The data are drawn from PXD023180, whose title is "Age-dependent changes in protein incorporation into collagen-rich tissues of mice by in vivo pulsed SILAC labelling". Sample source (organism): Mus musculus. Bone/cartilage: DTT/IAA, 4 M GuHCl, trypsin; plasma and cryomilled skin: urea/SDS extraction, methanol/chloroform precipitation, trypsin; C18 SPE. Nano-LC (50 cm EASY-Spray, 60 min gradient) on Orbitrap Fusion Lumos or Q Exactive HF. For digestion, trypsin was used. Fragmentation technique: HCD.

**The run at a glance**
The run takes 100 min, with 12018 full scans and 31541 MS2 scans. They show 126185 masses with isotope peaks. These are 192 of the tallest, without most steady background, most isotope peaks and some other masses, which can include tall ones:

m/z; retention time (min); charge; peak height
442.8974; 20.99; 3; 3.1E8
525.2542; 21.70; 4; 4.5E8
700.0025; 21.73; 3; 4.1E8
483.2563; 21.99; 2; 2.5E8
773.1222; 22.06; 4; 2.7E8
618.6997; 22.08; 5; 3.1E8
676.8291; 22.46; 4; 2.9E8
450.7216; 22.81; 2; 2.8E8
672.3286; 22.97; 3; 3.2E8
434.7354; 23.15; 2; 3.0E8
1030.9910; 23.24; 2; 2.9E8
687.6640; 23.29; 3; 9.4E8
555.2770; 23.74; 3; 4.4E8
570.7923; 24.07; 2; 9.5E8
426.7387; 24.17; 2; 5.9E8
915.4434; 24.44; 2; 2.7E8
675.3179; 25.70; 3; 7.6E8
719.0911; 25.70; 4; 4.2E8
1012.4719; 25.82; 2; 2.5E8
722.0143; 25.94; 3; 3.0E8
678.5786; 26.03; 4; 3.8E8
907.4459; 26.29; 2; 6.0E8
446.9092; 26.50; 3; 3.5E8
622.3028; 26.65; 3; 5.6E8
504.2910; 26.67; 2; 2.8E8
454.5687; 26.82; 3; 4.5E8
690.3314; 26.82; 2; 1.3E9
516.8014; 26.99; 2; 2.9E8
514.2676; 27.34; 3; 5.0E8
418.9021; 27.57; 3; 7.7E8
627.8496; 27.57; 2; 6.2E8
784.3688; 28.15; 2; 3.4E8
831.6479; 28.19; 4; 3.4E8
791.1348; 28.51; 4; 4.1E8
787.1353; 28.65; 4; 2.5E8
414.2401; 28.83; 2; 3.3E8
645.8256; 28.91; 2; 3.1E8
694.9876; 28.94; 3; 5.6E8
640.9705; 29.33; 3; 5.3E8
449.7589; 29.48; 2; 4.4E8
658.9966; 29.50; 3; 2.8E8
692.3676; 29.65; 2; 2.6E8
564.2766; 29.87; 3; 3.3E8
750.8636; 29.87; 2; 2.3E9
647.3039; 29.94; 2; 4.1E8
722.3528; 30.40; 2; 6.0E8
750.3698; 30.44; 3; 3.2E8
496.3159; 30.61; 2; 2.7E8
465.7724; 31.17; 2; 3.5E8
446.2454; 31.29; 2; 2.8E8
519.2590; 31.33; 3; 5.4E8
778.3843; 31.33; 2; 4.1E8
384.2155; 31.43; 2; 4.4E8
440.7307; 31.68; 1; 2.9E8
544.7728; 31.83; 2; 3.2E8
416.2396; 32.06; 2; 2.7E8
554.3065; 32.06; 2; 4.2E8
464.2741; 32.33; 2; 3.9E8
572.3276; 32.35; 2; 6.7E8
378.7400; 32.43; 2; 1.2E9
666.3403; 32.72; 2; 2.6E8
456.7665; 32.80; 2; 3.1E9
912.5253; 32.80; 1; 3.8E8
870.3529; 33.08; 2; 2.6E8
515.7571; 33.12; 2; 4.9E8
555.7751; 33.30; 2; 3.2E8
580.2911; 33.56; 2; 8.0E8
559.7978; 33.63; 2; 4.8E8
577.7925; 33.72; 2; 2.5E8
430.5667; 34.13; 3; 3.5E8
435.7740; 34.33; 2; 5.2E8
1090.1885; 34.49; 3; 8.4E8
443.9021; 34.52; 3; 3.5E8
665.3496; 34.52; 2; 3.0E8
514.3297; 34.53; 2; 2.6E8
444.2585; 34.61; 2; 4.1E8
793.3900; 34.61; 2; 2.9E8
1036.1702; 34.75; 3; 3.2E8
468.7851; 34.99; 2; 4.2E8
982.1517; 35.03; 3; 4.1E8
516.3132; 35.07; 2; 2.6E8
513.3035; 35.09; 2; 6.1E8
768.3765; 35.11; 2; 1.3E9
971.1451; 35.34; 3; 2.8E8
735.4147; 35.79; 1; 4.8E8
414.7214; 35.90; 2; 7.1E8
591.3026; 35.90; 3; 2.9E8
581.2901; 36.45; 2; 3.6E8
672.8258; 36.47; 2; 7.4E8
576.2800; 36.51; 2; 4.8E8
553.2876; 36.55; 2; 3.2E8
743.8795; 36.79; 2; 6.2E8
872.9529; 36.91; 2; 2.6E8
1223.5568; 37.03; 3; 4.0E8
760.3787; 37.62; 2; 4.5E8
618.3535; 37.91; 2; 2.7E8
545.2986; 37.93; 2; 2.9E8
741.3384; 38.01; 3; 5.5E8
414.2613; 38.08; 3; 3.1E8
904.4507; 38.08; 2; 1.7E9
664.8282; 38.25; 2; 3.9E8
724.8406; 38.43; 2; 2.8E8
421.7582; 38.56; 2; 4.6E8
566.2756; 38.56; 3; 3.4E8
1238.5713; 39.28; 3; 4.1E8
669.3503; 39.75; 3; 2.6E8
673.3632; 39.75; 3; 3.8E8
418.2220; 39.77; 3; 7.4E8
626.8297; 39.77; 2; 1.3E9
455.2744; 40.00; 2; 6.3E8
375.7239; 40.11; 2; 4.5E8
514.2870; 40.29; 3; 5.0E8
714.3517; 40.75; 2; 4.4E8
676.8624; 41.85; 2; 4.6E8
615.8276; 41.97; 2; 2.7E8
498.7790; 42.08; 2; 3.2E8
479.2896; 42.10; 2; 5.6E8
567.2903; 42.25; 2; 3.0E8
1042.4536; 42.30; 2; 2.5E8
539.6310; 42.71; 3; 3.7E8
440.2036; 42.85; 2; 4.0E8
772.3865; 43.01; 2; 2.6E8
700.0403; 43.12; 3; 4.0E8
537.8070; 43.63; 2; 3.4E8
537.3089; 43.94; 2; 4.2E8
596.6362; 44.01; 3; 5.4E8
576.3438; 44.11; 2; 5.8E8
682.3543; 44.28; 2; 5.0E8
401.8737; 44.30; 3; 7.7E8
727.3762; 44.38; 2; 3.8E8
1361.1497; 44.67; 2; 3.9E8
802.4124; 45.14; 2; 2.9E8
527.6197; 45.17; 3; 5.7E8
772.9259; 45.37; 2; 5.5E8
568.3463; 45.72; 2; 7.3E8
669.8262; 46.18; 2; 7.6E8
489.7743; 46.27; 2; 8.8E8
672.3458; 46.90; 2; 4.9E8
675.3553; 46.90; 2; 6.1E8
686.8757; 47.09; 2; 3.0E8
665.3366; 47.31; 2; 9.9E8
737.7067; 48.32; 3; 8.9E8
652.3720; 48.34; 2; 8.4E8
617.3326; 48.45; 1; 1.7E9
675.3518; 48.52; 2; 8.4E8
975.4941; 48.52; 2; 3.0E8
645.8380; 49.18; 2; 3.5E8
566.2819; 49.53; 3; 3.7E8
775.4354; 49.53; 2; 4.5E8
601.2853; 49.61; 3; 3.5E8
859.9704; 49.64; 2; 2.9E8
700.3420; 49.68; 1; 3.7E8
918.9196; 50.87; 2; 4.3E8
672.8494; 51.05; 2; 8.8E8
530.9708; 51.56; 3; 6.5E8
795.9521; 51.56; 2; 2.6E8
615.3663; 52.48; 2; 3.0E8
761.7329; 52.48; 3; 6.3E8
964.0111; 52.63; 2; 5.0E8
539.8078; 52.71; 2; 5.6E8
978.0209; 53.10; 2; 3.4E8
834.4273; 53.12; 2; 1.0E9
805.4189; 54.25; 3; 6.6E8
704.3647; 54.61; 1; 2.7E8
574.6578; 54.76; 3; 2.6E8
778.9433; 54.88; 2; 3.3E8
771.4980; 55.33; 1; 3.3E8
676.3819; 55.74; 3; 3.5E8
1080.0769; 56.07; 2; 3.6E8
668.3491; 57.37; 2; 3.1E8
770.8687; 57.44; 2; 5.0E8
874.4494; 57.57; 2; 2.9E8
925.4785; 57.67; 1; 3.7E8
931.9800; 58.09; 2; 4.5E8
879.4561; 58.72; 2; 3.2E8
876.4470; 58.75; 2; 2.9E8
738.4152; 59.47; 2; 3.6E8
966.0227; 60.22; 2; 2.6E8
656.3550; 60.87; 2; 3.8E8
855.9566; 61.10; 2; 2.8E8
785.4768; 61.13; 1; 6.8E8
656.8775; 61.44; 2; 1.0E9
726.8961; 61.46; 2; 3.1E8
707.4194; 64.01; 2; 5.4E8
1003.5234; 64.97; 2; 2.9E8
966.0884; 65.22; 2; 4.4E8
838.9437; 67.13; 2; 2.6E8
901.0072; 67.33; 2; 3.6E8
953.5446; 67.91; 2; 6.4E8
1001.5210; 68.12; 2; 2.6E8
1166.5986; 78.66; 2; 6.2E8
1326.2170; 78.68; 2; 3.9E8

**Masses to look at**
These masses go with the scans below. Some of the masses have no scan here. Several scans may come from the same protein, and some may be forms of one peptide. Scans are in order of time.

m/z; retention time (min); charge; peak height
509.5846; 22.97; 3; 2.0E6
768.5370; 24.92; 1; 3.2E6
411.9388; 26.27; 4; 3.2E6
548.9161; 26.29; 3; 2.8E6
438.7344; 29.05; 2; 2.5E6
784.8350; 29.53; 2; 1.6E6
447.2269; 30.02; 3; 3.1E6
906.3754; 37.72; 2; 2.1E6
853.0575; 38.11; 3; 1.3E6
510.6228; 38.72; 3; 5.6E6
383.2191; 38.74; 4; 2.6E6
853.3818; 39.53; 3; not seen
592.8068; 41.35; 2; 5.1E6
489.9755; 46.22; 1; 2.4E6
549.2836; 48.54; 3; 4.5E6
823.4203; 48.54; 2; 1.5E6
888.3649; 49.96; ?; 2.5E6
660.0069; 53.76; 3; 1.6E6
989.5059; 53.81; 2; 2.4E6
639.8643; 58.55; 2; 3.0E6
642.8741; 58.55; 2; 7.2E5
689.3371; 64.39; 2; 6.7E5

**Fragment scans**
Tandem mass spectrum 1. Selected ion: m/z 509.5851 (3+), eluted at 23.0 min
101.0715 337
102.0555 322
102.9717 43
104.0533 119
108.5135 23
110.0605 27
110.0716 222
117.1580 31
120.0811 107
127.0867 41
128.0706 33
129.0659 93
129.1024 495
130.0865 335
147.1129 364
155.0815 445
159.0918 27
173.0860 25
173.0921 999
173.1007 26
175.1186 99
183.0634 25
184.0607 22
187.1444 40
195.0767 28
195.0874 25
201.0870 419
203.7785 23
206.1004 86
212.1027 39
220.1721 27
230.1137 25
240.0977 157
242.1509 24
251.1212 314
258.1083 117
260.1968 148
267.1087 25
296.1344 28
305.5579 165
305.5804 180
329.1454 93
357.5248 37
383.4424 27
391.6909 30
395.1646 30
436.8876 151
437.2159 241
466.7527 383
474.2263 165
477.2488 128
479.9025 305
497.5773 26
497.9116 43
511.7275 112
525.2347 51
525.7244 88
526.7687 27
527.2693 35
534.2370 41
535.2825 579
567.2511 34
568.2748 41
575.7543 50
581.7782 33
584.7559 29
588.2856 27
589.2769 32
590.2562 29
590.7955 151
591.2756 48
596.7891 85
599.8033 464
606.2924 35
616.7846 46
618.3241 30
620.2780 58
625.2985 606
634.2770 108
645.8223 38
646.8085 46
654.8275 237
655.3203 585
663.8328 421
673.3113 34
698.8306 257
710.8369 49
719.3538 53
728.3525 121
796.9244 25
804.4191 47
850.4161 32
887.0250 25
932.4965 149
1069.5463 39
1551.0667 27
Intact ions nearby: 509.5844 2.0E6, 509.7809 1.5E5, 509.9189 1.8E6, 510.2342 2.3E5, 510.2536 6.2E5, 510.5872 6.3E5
Best hit: AEQEHGRLEGC(+57.02)LK
How sure: very strong
Matched peaks: Imm-Q 101.0715, Imm-E 102.0555, Imm-H 110.0716, y1-H2O 129.1024, y1-NH3 130.0865, y1 147.1129, a2 173.0921, internal HG 195.0874, b2 201.0870, internal EQ-CO 230.1137, internal EQ-H2O 240.0977, internal EQ 258.1083, y2 260.1968, internal EH 267.1087, b3 329.1454, internal QEH 395.1646, y8 2+ 466.7527, y4 477.2488, y9-NH3 2+ 526.7687, y9-NH3 2+ iso1 527.2693, y9 2+ 535.2825, y5-H2O 588.2856, y10-H2O 2+ 590.7955, y10 2+ 599.8033, y5 606.2924, b11 2+ 634.2770, y11-H2O 2+ 654.8275, y11-NH3 2+ 655.3203, y11 2+ 663.8328, y12 2+ 728.3525, y8 932.4965

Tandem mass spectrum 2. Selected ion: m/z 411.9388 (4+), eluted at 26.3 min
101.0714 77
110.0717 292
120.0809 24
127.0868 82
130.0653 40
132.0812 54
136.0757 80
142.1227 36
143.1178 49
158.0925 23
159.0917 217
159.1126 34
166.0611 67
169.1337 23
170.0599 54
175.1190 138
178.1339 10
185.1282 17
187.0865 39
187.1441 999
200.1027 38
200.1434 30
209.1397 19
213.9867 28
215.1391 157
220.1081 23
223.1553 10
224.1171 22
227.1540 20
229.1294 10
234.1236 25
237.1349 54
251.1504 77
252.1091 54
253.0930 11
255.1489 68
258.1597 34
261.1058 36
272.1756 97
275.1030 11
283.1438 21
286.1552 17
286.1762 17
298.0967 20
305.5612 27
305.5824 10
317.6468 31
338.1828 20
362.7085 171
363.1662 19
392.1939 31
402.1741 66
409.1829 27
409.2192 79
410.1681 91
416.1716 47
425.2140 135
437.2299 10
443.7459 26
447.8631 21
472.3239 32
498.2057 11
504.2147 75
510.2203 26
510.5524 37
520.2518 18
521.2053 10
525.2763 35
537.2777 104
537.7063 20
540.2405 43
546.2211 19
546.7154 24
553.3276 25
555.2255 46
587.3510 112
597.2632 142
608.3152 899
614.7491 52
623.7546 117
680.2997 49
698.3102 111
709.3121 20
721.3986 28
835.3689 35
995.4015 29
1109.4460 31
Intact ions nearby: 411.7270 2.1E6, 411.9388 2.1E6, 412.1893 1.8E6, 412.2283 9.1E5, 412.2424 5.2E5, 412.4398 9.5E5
Best hit: VWLHNC(+57.02)HTGDSYR
How sure: very strong
Matched peaks: Imm-H 110.0717, Imm-Y 136.0757, y1-NH3 158.0925, Imm-W 159.0917, y1 175.1190, a2 258.1597, b2 286.1552, y2 338.1828, y7-H2O 2+ 409.1829, y10 3+ 416.1716, y3 425.2140, internal WLH 437.2299, y8 2+ 498.2057, y4 540.2405, y9-H2O 2+ 546.2211, y9-NH3 2+ 546.7154, y9 2+ 555.2255, y5 597.2632, y10-H2O 2+ 614.7491, y10 2+ 623.7546, y11 2+ 680.2997, y6 698.3102, y7 835.3689, y8 995.4015, y9 1109.4460

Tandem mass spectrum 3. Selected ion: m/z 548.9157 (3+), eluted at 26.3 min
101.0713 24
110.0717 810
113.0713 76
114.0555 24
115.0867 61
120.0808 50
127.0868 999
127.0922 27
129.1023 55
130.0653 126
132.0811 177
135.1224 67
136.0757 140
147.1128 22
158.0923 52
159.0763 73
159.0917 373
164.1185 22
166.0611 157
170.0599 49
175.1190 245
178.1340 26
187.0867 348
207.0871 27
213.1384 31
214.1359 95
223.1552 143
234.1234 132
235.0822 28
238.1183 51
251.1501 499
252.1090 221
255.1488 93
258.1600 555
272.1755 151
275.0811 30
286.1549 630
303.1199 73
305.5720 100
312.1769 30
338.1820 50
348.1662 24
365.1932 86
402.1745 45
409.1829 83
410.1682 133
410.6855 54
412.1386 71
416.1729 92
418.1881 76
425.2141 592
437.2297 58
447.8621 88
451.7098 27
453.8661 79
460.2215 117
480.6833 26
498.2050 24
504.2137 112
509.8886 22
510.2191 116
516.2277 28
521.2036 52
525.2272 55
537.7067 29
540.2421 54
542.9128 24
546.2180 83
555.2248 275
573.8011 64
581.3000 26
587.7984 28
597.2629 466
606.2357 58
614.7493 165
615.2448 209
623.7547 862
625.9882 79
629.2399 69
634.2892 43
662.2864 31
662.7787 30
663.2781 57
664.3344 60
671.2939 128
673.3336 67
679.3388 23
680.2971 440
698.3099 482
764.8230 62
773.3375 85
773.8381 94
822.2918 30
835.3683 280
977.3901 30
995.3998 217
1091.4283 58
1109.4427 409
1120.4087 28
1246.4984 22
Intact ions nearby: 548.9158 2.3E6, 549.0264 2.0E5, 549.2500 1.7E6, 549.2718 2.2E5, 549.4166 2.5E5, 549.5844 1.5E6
Same neutral mass as scan 2, at another charge and at about the same time. Recurring here: that scan's y7, y8, y8 2+, y9, y9 2+, y10 2+, y10 3+ and y11 2+.
Best hit: VWLHNC(+57.02)HTGDSYR
How sure: very strong
Matched peaks: Imm-H 110.0717, Imm-Y 136.0757, y1-NH3 158.0923, internal TG 159.0763, Imm-W 159.0917, y1 175.1190, internal LH-CO 223.1552, internal LH 251.1501, internal HN 252.1090, a2 258.1600, internal NC(+57.02) 275.0811, b2 286.1549, y2 338.1820, internal LHN 365.1932, y7-H2O 2+ 409.1829, internal HNC(+57.02) 412.1386, y10 3+ 416.1729, y7 2+ 418.1881, y3 425.2141, internal WLH 437.2297, y11 3+ 453.8661, y8 2+ 498.2050, b8-NH3 2+ 516.2277, internal LHNC(+57.02) 525.2272, y4 540.2421, prec-H2O 3+ 542.9128, y9-H2O 2+ 546.2180, y9 2+ 555.2248, y5 597.2629, y10-H2O 2+ 614.7493, y10-NH3 2+ 615.2448, y10 2+ 623.7547, y11-H2O 2+ 671.2939, y11 2+ 680.2971, y6 698.3099, y12-NH3 2+ 764.8230, y12 2+ 773.3375, y12 2+ iso1 773.8381, y7 835.3683, y8-H2O 977.3901, y8 995.3998, y9-H2O 1091.4283, y9 1109.4427, y10 1246.4984

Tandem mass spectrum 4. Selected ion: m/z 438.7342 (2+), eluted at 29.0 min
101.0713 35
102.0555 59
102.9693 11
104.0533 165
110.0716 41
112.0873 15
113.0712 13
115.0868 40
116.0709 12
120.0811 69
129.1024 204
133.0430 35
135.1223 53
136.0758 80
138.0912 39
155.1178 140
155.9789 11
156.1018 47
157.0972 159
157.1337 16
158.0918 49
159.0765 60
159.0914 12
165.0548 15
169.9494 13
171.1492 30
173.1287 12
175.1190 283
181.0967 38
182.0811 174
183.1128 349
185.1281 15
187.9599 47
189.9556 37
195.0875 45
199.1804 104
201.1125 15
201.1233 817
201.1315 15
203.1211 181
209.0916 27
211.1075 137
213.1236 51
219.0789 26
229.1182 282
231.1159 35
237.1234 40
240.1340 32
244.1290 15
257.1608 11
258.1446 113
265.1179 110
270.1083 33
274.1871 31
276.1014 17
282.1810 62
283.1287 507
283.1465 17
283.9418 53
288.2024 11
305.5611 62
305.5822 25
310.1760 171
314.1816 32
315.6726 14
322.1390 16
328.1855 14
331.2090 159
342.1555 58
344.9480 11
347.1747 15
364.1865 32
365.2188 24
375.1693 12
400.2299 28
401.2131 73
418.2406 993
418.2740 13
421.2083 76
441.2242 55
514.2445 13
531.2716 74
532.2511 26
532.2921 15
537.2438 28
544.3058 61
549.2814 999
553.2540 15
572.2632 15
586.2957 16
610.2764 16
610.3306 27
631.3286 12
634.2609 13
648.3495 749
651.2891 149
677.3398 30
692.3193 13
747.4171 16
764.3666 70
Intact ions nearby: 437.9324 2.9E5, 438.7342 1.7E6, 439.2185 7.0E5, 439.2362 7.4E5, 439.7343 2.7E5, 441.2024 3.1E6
Best hit: EVVMSGVR
How sure: very strong
Matched peaks: a1 102.0555, Imm-M 104.0533, Imm-R-NH3 112.0873, internal GV-CO 129.1024, internal GV 157.0972, y1-NH3 158.0918, y1 175.1190, y4-NH3 2+ 201.1125, a2 201.1233, internal VM-CO 203.1211, b2-H2O 211.1075, internal MS 219.0789, b2 229.1182, internal VM 231.1159, internal SGV 244.1290, y2-NH3 257.1608, y2 274.1871, internal MSG 276.1014, b3-H2O 310.1760, y3-NH3 314.1816, y6-H2O 2+ 315.6726, b3 328.1855, y3 331.2090, internal VMSG 375.1693, y4-H2O 400.2299, y4-NH3 401.2131, y4 418.2406, y5-H2O 531.2716, y5-NH3 532.2511, y5 549.2814, y6-NH3 631.3286, y6 648.3495, y7 747.4171

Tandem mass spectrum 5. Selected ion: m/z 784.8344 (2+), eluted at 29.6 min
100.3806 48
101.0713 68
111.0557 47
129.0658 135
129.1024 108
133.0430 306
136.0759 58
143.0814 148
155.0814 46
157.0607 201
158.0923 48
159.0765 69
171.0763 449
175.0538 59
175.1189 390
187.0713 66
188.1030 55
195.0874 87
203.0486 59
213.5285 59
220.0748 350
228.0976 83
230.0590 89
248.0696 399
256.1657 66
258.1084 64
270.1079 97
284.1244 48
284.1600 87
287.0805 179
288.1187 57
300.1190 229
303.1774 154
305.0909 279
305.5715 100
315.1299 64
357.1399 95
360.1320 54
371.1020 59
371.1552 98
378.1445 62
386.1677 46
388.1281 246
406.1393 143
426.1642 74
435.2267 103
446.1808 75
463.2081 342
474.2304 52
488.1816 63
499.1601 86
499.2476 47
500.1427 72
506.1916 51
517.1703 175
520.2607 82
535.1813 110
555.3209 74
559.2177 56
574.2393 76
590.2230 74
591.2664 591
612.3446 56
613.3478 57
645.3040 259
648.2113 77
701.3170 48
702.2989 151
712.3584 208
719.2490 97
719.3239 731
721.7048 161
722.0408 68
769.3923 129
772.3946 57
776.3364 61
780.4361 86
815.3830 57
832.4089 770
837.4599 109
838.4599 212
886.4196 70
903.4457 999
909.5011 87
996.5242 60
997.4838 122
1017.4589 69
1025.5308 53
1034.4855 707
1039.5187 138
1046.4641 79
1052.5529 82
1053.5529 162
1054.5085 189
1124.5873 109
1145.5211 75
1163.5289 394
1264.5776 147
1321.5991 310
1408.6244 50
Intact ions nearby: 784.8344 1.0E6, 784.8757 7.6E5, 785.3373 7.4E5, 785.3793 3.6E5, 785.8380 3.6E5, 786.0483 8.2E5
Best hit: C(+57.02)SGTEMALQQC(+57.02)QR
How sure: very strong
Matched peaks: Imm-Q 101.0713, a1 133.0430, y1-NH3 158.0923, internal GT 159.0765, y1 175.1189, a2 220.0748, b2-H2O 230.0590, b2 248.0696, internal GTE-H2O 270.1079, b3-H2O 287.0805, internal GTE 288.1187, y2 303.1774, b3 305.0909, a4 378.1445, b4-H2O 388.1281, b4 406.1393, y3-NH3 446.1808, y3 463.2081, b5-H2O 517.1703, b5 535.1813, y4-NH3 574.2393, y4 591.2664, b6-H2O 648.2113, y5-NH3 702.2989, b7-H2O 719.2490, y5 719.3239, y6-NH3 815.3830, y6 832.4089, y7-NH3 886.4196, y7 903.4457, y8-NH3 1017.4589, y8 1034.4855, y9-H2O 1145.5211, y9 1163.5289, y10 1264.5776, y11 1321.5991, y12 1408.6244

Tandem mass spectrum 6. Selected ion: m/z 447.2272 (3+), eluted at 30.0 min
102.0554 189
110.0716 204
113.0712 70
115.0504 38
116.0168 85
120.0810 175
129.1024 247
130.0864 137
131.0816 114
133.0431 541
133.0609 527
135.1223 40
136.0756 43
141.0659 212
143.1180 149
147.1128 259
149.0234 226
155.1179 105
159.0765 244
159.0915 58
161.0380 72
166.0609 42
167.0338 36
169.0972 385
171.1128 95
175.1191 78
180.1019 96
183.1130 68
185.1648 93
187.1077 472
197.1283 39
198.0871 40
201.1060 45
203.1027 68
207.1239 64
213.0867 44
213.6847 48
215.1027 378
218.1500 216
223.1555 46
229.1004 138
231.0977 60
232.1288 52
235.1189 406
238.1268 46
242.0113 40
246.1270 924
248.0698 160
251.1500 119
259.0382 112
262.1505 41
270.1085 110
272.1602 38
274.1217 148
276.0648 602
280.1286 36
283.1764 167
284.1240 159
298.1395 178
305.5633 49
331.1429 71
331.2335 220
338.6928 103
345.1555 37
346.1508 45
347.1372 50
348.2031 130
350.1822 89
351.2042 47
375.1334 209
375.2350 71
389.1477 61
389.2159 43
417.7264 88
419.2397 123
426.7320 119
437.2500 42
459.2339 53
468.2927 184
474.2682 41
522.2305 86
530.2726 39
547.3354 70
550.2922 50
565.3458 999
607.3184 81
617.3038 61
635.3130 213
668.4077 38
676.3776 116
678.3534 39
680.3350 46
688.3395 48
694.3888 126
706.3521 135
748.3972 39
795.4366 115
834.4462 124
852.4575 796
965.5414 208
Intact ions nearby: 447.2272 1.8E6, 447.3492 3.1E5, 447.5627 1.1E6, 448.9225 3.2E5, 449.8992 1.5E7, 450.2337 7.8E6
Best hit: VDC(+57.02)LGTEPHLAK
How sure: very strong
Matched peaks: Imm-E 102.0554, Imm-H 110.0716, y1-H2O 129.1024, y1-NH3 130.0864, Imm-C(cam) 133.0431, y1 147.1128, a2 187.1077, b2 215.1027, y2 218.1500, internal LGT 272.1602, y5 2+ 283.1764, internal C(+57.02)LG 331.1429, y3 331.2335, y6-H2O 2+ 338.6928, a3 347.1372, internal PHL 348.2031, b3 375.1334, internal DC(+57.02)L 389.1477, y7-H2O 2+ 389.2159, y8-H2O 2+ 417.7264, internal PHLA 419.2397, y8 2+ 426.7320, y4 468.2927, y9-H2O 2+ 474.2682, y5 565.3458, y6-H2O 676.3776, y6 694.3888, y7 795.4366, y8-H2O 834.4462, y8 852.4575, y9 965.5414

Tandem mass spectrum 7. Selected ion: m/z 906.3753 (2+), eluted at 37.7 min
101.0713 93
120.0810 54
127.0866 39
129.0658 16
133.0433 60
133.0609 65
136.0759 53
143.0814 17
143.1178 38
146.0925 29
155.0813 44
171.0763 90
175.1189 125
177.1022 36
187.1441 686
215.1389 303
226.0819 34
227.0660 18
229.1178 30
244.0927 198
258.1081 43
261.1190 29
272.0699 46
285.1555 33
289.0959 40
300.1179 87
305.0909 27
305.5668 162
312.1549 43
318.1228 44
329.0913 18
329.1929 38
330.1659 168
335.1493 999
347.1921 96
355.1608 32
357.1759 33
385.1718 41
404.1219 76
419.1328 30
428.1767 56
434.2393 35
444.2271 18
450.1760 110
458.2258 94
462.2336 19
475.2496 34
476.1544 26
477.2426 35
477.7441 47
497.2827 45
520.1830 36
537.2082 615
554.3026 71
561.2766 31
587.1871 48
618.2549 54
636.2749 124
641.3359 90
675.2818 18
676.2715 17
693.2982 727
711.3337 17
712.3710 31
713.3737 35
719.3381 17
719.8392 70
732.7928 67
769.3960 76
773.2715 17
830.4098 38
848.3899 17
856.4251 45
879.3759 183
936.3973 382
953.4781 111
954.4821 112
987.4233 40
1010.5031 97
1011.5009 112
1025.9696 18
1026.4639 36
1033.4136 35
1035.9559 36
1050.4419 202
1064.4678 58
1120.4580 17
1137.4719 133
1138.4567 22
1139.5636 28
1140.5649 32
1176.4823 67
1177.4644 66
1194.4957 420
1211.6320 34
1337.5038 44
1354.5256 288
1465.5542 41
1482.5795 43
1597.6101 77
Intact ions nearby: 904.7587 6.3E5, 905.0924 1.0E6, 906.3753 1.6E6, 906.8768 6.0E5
Best hit: TLDQC(+57.02)GSNGWGVSDC(+57.02)R
How sure: very strong
Matched peaks: Imm-Q 101.0713, Imm-C(cam) 133.0433, y1 175.1189, a2 187.1441, b2 215.1389, internal LD 229.1178, internal DQ 244.0927, internal QC(+57.02) 289.0959, internal C(+57.02)GS 305.0909, b3-H2O 312.1549, y2-NH3 318.1228, b3 330.1659, y2 335.1493, internal LDQ 357.1759, internal DQC(+57.02) 404.1219, internal C(+57.02)GSN 419.1328, y3 450.1760, b4 458.2258, y4-NH3 520.1830, y4 537.2082, b5 618.2549, y5 636.2749, b6 675.2818, y6-NH3 676.2715, y6 693.2982, y13-H2O 2+ 732.7928, y7 879.3759, y8 936.3973, y9-NH3 1033.4136, y9 1050.4419, y10 1137.4719, y10 iso1 1138.4567, b11 1176.4823, y11-NH3 1177.4644, y11 1194.4957, y12-NH3 1337.5038, y12 1354.5256, y13-NH3 1465.5542, y13 1482.5795, y14 1597.6101

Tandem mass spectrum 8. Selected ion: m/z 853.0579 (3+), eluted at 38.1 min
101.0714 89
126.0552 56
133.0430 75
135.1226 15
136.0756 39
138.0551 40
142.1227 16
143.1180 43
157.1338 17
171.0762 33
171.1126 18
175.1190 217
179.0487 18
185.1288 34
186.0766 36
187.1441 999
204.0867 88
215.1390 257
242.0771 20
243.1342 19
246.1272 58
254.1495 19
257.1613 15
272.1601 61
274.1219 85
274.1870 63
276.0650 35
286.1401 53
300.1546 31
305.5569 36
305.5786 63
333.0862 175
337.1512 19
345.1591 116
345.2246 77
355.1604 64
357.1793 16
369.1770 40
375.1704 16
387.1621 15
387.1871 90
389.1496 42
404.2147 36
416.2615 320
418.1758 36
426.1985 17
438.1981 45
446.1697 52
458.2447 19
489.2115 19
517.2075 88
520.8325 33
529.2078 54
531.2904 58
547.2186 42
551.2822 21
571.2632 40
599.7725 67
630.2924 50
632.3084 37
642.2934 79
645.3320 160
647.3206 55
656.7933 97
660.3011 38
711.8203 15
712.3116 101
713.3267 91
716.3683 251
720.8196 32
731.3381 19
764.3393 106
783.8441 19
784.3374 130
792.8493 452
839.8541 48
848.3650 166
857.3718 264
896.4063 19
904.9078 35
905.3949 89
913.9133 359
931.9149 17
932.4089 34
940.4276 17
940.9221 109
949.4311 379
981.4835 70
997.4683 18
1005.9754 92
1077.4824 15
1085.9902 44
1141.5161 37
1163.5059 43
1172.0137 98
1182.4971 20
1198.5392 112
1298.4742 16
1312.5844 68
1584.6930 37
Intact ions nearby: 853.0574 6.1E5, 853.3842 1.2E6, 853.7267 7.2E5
Best hit: TLGDC(+57.02)LALEGSQNGC(+57.02)QHANDAAVR
How sure: very strong
Matched peaks: Imm-Q 101.0714, Imm-C(cam) 133.0430, internal LG-CO 143.1180, internal LA-CO 157.1338, internal LG 171.1126, y1 175.1190, internal LA 185.1288, a2 187.1441, b2 215.1390, internal LE 243.1342, internal C(+57.02)L-CO 246.1272, b3-H2O 254.1495, y2-NH3 257.1613, b3 272.1601, internal C(+57.02)L 274.1219, y2 274.1870, internal DC(+57.02) 276.0650, internal LGD 286.1401, internal LEG 300.1546, internal GDC(+57.02) 333.0862, internal C(+57.02)LA 345.1591, y3 345.2246, internal DAAV 357.1793, b4-H2O 369.1770, internal GSQN 387.1621, b4 387.1871, internal DC(+57.02)L 389.1496, y4 416.2615, internal LGDC(+57.02) 446.1697, internal C(+57.02)LAL 458.2447, b5-H2O 529.2078, y5 531.2904, b5 547.2186, y10 2+ 571.2632, y11 2+ 599.7725, a6 632.3084, b6-H2O 642.2934, y6 645.3320, y12 2+ 656.7933, b6 660.3011, y13-H2O 2+ 711.8203, y13-NH3 2+ 712.3116, b7-H2O 713.3267, y7 716.3683, y13 2+ 720.8196, b7 731.3381, y14 2+ 764.3393, y15-H2O 2+ 783.8441, y15-NH3 2+ 784.3374, y15 2+ 792.8493, y16-H2O 2+ 848.3650, y16 2+ 857.3718, y17-H2O 2+ 904.9078, y17-NH3 2+ 905.3949, y17 2+ 913.9133, y18-H2O 2+ 940.4276, y18-NH3 2+ 940.9221, y18 2+ 949.4311, y9 981.4835, y19-NH3 2+ 997.4683, y19 2+ 1005.9754, y20-NH3 2+ 1077.4824, y20 2+ 1085.9902, y10 1141.5161, y22-NH3 2+ 1163.5059, y22 2+ 1172.0137, y11 1198.5392, y12 1312.5844, y15 1584.6930

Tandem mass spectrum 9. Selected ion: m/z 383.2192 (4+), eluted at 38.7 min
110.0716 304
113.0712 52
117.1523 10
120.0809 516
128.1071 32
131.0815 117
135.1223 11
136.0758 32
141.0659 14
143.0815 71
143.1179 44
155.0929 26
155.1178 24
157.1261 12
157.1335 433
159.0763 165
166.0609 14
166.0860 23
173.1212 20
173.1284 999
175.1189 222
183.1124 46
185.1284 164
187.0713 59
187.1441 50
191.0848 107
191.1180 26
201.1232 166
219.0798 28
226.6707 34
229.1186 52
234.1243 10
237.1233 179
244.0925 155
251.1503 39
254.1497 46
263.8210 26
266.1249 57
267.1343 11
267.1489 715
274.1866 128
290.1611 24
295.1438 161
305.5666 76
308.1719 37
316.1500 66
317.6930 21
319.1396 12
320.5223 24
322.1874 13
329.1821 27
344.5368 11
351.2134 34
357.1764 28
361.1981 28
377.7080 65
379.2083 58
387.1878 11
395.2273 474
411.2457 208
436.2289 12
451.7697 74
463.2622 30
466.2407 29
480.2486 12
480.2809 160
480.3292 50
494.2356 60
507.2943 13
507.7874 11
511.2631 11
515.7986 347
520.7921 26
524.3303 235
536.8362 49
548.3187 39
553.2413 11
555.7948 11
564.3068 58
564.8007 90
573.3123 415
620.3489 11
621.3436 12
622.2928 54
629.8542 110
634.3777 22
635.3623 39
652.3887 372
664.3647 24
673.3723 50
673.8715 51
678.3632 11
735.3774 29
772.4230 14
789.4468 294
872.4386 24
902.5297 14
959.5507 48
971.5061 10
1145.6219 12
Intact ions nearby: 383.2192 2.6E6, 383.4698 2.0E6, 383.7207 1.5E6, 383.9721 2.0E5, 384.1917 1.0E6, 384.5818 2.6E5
Best hit: LASLDAGLHQLHVR
How sure: very strong
Matched peaks: Imm-H 110.0716, internal AS-CO 131.0815, internal AS-H2O 141.0659, a2 157.1335, internal AS 159.0763, internal SL-CO 173.1284, y1 175.1189, internal SL-H2O 183.1124, b2 185.1284, internal DA 187.0713, internal SL 201.1232, internal LD 229.1186, internal DAG 244.0925, internal LH 251.1503, b3-H2O 254.1497, y6 3+ 263.8210, internal HQ 266.1249, y2 274.1866, internal GLH 308.1719, internal SLD 316.1500, y8 3+ 320.5223, internal LDAG 357.1764, internal LHQ 379.2083, internal ASLD 387.1878, y6 2+ 395.2273, y3 411.2457, internal GLHQ 436.2289, y7 2+ 451.7697, y8 2+ 480.2809, y9 2+ 515.7986, y4 524.3303, y10-H2O 2+ 564.3068, y10-NH3 2+ 564.8007, y10 2+ 573.3123, y11-NH3 2+ 621.3436, y11 2+ 629.8542, y5-NH3 635.3623, y5 652.3887, y12-H2O 2+ 664.3647, y12 2+ 673.3723, y12 2+ iso1 673.8715, y6-NH3 772.4230, y6 789.4468, y7 902.5297, y8 959.5507, y10 1145.6219

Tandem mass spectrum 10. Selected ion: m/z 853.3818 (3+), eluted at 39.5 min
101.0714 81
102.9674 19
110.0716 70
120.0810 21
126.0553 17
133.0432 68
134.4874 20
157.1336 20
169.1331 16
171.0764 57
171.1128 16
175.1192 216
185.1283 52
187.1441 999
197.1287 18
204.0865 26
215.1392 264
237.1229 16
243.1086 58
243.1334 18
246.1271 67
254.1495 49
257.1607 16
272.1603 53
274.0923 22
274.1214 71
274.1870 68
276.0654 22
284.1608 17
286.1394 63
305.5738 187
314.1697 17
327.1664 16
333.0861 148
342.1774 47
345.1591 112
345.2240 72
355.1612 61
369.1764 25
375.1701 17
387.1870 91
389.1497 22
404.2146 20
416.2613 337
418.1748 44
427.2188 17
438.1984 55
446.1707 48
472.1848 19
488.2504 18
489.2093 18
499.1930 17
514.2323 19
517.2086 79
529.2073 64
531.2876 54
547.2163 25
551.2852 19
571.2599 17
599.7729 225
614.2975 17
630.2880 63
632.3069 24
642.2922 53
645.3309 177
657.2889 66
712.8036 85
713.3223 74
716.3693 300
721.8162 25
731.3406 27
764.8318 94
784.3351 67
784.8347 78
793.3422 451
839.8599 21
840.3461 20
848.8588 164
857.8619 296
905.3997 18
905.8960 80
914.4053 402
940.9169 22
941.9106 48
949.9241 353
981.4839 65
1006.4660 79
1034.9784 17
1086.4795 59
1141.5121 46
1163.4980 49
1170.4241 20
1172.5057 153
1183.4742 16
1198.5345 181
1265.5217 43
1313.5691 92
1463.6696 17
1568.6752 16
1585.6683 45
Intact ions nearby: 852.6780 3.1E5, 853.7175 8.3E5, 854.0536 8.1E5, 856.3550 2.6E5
Relative to scan 8, the neutral mass is about 0.97 Da heavier. Recurring here: scan 8's y5, y6, y7, y9, y10, y10 2+, y11 and y11 2+. Moved by the same mass, divided by the ion's charge: that scan's y12 to 1313.5691, y12 2+ to 657.2889, y14 2+ to 764.8318, y15 to 1585.6683, y15 2+ to 793.3422.
Best hit: TLGDC(+57.02)LALEGSQN(+0.98)GC(+57.02)QHANDAAVR
How sure: very strong
Matched peaks: Imm-Q 101.0714, Imm-H 110.0716, Imm-C(cam) 133.0432, internal LA-CO 157.1336, internal LG 171.1128, y1 175.1192, internal LA 185.1283, a2 187.1441, b2-H2O 197.1287, b2 215.1392, internal LE 243.1334, internal C(+57.02)L-CO 246.1271, b3-H2O 254.1495, y2-NH3 257.1607, b3 272.1603, internal C(+57.02)L 274.1214, y2 274.1870, internal DC(+57.02) 276.0654, internal LGD 286.1394, internal ALE 314.1697, internal GDC(+57.02) 333.0861, internal C(+57.02)LA 345.1591, y3 345.2240, b4-H2O 369.1764, b4 387.1870, internal DC(+57.02)L 389.1497, y4 416.2613, y8 2+ 427.2188, internal LGDC(+57.02) 446.1707, b5-H2O 529.2073, y5 531.2876, b5 547.2163, y10 2+ 571.2599, y11 2+ 599.7729, b6-H2O 642.2922, y6 645.3309, y12 2+ 657.2889, y13-NH3 2+ 712.8036, b7-H2O 713.3223, y7 716.3693, b7 731.3406, y14 2+ 764.8318, y15-H2O 2+ 784.3351, y15-NH3 2+ 784.8347, y15 2+ 793.3422, y16-H2O 2+ 848.8588, y16 2+ 857.8619, y17-H2O 2+ 905.3997, y17-NH3 2+ 905.8960, y17 2+ 914.4053, y18-H2O 2+ 940.9169, y18 2+ 949.9241, y9 981.4839, y19 2+ 1006.4660, y20 2+ 1086.4795, y10 1141.5121, y22-H2O 2+ 1163.4980, y22 2+ 1172.5057, y11 1198.5345, y12 1313.5691, y15 1585.6683

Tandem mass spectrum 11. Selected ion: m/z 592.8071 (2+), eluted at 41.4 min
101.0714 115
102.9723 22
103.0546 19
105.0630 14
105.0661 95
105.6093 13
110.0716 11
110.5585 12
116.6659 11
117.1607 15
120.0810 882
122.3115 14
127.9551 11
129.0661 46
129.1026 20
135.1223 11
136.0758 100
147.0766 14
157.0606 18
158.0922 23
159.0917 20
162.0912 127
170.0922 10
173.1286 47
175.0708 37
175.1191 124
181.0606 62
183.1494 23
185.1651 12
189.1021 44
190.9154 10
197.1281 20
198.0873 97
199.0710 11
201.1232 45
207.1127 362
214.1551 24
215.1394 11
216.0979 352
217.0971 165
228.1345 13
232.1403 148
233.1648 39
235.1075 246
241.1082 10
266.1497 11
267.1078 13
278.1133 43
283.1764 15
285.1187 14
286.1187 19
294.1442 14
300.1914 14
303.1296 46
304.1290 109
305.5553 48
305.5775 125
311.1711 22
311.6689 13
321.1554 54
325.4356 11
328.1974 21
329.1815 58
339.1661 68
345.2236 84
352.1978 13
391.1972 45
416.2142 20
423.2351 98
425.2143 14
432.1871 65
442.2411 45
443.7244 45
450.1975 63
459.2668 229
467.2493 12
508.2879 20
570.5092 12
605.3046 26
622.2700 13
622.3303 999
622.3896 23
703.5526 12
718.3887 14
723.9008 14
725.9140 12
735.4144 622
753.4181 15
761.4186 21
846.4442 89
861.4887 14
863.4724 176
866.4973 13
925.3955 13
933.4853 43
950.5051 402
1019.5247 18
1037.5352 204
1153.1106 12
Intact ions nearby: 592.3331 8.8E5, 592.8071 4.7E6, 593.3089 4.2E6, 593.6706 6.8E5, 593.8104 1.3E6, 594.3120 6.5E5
Best hit: FSSQIYNLGR
How sure: very strong
Matched peaks: Imm-Q 101.0714, Imm-F 120.0810, Imm-Y 136.0758, internal SS-CO 147.0766, internal SS-H2O 157.0606, y1-NH3 158.0922, internal SS 175.0708, y1 175.1191, internal SQ-H2O 198.0873, a2 207.1127, internal SQ 216.0979, b2-H2O 217.0971, internal NL 228.1345, y2 232.1403, b2 235.1075, internal YN 278.1133, internal SSQ-H2O 285.1187, a3 294.1442, internal SSQ 303.1296, b3-H2O 304.1290, internal SQI-H2O 311.1711, y5 2+ 311.6689, y3-NH3 328.1974, internal SQI 329.1815, y3 345.2236, internal IYN 391.1972, internal SSQI 416.2142, b4-H2O 432.1871, y4-NH3 442.2411, b4 450.1975, y4 459.2668, y5-NH3 605.3046, y5 622.3303, y6-NH3 718.3887, y6 735.4144, y7-NH3 846.4442, y7 863.4724, y8-NH3 933.4853, y8 950.5051, y9-H2O 1019.5247, y9 1037.5352

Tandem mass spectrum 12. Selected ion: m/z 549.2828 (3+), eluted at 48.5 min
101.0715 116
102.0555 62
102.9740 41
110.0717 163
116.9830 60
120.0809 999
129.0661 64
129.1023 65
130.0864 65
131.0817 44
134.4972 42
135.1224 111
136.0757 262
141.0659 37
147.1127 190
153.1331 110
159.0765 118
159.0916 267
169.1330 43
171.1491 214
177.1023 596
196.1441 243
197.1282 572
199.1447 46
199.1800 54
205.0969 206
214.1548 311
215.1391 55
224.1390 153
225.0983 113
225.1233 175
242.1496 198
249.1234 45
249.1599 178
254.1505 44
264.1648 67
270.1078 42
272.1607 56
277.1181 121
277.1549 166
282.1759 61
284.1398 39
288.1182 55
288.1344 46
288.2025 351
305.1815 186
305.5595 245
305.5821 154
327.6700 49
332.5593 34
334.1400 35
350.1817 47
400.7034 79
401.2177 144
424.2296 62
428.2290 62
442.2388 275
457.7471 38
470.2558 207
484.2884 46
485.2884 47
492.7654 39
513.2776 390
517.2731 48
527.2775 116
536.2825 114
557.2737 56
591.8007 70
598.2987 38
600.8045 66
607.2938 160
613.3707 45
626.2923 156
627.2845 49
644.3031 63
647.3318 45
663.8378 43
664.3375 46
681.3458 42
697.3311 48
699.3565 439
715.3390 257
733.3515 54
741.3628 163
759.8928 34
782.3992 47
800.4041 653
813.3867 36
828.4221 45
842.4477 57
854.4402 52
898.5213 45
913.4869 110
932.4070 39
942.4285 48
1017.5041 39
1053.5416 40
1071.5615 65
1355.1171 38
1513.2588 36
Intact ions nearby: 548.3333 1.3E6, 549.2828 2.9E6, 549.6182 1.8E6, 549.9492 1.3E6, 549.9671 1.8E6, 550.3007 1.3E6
Best hit: QLGFESALTWAHSAK
How sure: very strong
Matched peaks: a1 101.0715, Imm-E 102.0555, Imm-H 110.0717, Imm-F 120.0809, y1-H2O 129.1023, y1-NH3 130.0864, internal SA-CO 131.0817, internal SA-H2O 141.0659, y1 147.1127, internal SA 159.0765, Imm-W 159.0916, internal GF-CO 177.1023, internal LT-H2O 197.1282, internal GF 205.0969, a2 214.1548, internal LT 215.1391, b2-H2O 224.1390, internal HS 225.0983, b2-NH3 225.1233, b2 242.1496, internal FE-CO 249.1234, internal SAL-H2O 254.1505, internal ESA-H2O 270.1078, internal SAL 272.1607, internal FE 277.1181, internal ESA 288.1182, internal TW 288.1344, y3 305.1815, internal GFE 334.1400, y6 2+ 350.1817, y7 2+ 400.7034, internal LTW 401.2177, y4-H2O 424.2296, b4-H2O 428.2290, y4 442.2388, y9 2+ 492.7654, y5 513.2776, y10-H2O 2+ 527.2775, y10 2+ 536.2825, b5-H2O 557.2737, y11-H2O 2+ 591.8007, y11 2+ 600.8045, b6-H2O 644.3031, y6-H2O 681.3458, y6 699.3565, b7-H2O 715.3390, b7 733.3515, b14-H2O 2+ 741.3628, y7-H2O 782.3992, y7 800.4041, b8-H2O 828.4221, y8 913.4869, y10-H2O 1053.5416, y10 1071.5615

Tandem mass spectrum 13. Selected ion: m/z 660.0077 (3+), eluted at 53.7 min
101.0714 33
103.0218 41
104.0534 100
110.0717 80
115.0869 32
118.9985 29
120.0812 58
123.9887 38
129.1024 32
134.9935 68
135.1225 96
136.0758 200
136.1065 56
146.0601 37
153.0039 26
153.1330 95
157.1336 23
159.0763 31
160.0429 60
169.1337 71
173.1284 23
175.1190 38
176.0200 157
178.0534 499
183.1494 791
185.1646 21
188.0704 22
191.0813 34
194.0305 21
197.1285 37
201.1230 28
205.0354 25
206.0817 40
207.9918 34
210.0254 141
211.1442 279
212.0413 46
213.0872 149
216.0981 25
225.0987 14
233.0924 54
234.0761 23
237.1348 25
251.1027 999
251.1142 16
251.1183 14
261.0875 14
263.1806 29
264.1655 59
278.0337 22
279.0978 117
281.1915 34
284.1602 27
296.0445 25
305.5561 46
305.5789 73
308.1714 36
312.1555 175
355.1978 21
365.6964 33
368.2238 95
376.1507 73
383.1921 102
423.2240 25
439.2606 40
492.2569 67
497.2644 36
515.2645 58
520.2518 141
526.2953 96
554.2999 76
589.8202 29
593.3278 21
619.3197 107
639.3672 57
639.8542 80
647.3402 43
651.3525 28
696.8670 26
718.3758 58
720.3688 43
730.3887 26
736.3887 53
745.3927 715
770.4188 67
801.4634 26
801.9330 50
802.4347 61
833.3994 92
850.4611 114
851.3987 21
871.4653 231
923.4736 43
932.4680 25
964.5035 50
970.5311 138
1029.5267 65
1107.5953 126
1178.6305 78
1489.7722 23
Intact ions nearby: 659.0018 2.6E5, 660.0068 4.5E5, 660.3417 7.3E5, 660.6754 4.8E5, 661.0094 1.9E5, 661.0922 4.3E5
Best hit: DYPLPDVAHVTMLSASQK(+6.02)
How sure: very strong
Matched peaks: Imm-Q 101.0714, Imm-M 104.0534, Imm-H 110.0717, y1-H2O 135.1225, Imm-Y 136.0758, y1-NH3 136.1065, y1 153.1330, internal SA 159.0763, internal VT-CO 173.1284, internal PL-CO 183.1494, internal VT 201.1230, internal PL 211.1442, internal PD 213.0872, internal SQ 216.0981, internal TM 233.0924, internal HV 237.1348, a2 251.1027, b2-H2O 261.0875, y2-H2O 263.1806, y2-NH3 264.1655, b2 279.0978, y2 281.1915, internal VAH 308.1714, internal PDV 312.1555, y3 368.2238, b3 376.1507, internal PDVA 383.1921, internal PLPD 423.2240, y4 439.2606, internal PDVAH 520.2518, y5 526.2953, y10 2+ 554.2999, y11 2+ 589.8202, internal PLPDVA 593.3278, internal PDVAHV 619.3197, y13 2+ 696.8670, y14-H2O 2+ 736.3887, y14 2+ 745.3927, y7 770.4188, y15 2+ 801.9330, y15 2+ iso1 802.4347, y16 2+ 850.4611, y8 871.4653, y17-NH3 2+ 923.4736, y9 970.5311, y10 1107.5953, y11 1178.6305, y14 1489.7722

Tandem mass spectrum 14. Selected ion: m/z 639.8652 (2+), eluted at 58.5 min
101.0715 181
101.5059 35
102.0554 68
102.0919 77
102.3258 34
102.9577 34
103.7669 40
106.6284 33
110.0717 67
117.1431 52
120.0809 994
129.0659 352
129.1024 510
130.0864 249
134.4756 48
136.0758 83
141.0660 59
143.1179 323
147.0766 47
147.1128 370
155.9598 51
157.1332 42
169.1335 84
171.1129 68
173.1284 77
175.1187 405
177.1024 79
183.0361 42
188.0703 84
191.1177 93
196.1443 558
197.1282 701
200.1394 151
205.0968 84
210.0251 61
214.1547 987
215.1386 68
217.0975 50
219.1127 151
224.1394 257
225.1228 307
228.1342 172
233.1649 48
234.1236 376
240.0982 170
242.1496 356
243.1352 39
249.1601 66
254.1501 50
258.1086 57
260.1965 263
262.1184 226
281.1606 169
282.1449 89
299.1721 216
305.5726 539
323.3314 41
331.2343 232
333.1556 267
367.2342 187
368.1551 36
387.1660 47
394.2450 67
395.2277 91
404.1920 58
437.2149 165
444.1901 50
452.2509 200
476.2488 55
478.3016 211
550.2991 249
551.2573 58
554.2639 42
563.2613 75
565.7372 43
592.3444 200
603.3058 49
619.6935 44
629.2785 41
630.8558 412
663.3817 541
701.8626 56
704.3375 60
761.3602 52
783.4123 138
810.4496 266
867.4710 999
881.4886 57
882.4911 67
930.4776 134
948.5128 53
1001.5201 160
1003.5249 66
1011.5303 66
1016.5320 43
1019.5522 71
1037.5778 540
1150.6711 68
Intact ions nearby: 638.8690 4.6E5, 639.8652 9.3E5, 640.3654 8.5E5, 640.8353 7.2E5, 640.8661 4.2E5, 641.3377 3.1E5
Best hit: QLGLGFANFALK
How sure: very strong
Matched peaks: a1 101.0715, Imm-F 120.0809, y1-H2O 129.1024, y1-NH3 130.0864, internal LG-CO 143.1179, y1 147.1128, internal LG 171.1129, internal GF-CO 177.1024, internal FA-CO 191.1177, internal GF 205.0968, a2 214.1547, internal FA 219.1127, b2-H2O 224.1394, b2-NH3 225.1228, internal GLG 228.1342, internal NF-CO 234.1236, b2 242.1496, y2 260.1965, internal NF 262.1184, b3-H2O 281.1606, b3-NH3 282.1449, b3 299.1721, y3 331.2343, internal FAN 333.1556, b4-H2O 394.2450, b4-NH3 395.2277, internal ANFA 404.1920, b5-NH3 452.2509, y4 478.3016, y5 592.3444, prec-H2O 2+ 630.8558, y6 663.3817, b8-H2O 783.4123, y7 810.4496, y8 867.4710, b9-H2O 930.4776, b10-H2O 1001.5201, y10 1037.5778, y11 1150.6711

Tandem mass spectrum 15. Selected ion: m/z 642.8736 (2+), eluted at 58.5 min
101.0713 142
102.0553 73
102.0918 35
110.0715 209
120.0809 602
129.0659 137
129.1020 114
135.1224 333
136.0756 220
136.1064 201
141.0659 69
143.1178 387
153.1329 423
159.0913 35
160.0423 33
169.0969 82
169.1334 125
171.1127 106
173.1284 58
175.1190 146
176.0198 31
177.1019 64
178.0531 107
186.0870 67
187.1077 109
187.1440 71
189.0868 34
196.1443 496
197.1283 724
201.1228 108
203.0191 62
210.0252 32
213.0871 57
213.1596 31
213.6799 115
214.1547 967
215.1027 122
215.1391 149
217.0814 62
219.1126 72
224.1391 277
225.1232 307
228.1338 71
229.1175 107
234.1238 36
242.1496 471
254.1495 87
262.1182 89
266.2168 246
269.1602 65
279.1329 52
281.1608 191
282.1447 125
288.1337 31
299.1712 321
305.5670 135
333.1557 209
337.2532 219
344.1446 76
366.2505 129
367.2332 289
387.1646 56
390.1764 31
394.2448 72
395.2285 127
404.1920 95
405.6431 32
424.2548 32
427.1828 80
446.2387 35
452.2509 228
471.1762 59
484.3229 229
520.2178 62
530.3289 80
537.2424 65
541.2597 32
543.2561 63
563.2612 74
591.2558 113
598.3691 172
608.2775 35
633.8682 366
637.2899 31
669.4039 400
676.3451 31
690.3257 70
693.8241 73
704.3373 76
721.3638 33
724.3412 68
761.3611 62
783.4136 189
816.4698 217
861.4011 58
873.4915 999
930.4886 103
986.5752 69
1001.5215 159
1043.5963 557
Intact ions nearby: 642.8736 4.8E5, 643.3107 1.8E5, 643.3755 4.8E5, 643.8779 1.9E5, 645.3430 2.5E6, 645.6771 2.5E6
Relative to scan 14, this peptide measures about 6.02 Da heavier. Recurring here: that scan's b2 and b3. Shifted by that mass: scan 14's y1 to 153.1329, y2 to 266.2168, y3 to 337.2532, y4 to 484.3229, y5 to 598.3691.
Best hit: QLGLGFANFALK(+6.02)
How sure: very strong
Matched peaks: a1 101.0713, Imm-F 120.0809, y1-H2O 135.1224, y1-NH3 136.1064, internal LG-CO 143.1178, y1 153.1329, internal LG 171.1127, internal AN 186.0870, a2 214.1547, internal FA 219.1126, b2-H2O 224.1391, b2-NH3 225.1232, internal GLG 228.1338, internal NF-CO 234.1238, b2 242.1496, internal NF 262.1182, y2 266.2168, b3-H2O 281.1608, b3-NH3 282.1447, b3 299.1712, internal FAN 333.1557, y3 337.2532, internal GFAN 390.1764, b4-H2O 394.2448, b4-NH3 395.2285, internal ANFA 404.1920, internal NFAL 446.2387, b5-NH3 452.2509, y4 484.3229, y5 598.3691, prec-H2O 2+ 633.8682, y6 669.4039, b8-H2O 783.4136, y7 816.4698, y8 873.4915, b9-H2O 930.4886, y9 986.5752, b10-H2O 1001.5215, y10 1043.5963

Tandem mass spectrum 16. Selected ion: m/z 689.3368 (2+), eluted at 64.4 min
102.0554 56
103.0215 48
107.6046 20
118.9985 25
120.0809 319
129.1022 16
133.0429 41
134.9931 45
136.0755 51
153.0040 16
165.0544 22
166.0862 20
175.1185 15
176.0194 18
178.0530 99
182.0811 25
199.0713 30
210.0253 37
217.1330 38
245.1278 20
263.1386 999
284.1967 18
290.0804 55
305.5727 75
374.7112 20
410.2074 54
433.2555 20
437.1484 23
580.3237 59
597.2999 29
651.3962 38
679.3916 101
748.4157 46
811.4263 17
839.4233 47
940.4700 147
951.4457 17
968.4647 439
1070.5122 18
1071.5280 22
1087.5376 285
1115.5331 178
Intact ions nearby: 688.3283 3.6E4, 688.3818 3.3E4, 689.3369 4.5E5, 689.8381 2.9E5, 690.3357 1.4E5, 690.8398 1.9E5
Best hit: RLYFVC(+57.02)EFPF
How sure: very strong
Matched peaks: Imm-E 102.0554, Imm-F 120.0809, Imm-C(cam) 133.0429, Imm-Y 136.0755, y1 166.0862, y2-H2O 245.1278, y2 263.1386, internal C(+57.02)E 290.0804, y3 410.2074, b3 433.2555, internal C(+57.02)EF 437.1484, b4 580.3237, a5 651.3962, b5 679.3916, a6 811.4263, b6 839.4233, a7 940.4700, b7-NH3 951.4457, b7 968.4647, a8 1087.5376, b8 1115.5331

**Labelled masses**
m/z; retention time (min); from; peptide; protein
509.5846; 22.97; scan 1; AEQEHGRLEGC(+57.02)LK; Clec11a
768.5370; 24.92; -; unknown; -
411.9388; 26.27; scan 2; VWLHNC(+57.02)HTGDSYR; Loxl4
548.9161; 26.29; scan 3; VWLHNC(+57.02)HTGDSYR; Loxl4
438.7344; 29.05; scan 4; EVVMSGVR; Loxl4 (or a close relative)
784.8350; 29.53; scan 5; C(+57.02)SGTEMALQQC(+57.02)QR; Loxl4
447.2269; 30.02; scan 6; VDC(+57.02)LGTEPHLAK; Loxl4
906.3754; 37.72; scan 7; TLDQC(+57.02)GSNGWGVSDC(+57.02)R; Loxl4
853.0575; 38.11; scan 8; TLGDC(+57.02)LALEGSQNGC(+57.02)QHANDAAVR; Loxl4
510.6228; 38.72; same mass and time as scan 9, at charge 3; LASLDAGLHQLHVR; Clec11a
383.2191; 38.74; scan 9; LASLDAGLHQLHVR; Clec11a
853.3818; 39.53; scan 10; TLGDC(+57.02)LALEGSQN(+0.98)GC(+57.02)QHANDAAVR; Loxl4
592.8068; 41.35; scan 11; FSSQIYNLGR; Loxl4
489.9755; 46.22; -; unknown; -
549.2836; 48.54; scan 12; QLGFESALTWAHSAK; Loxl4
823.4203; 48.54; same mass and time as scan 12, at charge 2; QLGFESALTWAHSAK; Loxl4
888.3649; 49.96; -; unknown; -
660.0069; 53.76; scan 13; DYPLPDVAHVTMLSASQK(+6.02); Cox4i1
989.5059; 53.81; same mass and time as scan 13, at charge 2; DYPLPDVAHVTMLSASQK(+6.02); Cox4i1
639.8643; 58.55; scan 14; QLGLGFANFALK; Loxl4
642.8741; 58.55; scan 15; QLGLGFANFALK(+6.02); Loxl4
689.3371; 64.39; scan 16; RLYFVC(+57.02)EFPF; Clec11a

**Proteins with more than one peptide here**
- Scans 1, 9 and 16: 3 peptides of C-type lectin domain family 11 member A (Clec11a, O88200). These scans cover residues 120-133, 172-184 and 319-328 of its 328 residues.
- Scans 2, 3, 4, 5, 6, 7, 8, 10, 11, 12, 14 and 15: 9 peptides of Lysyl oxidase homolog 4 (Loxl4, Q924C6). These scans cover residues 74-88, 109-124, 250-261, 387-410, 466-477, 490-510, 585-594 and 727-739 of its 757 residues. 1 of the peptides could also come from a close relative.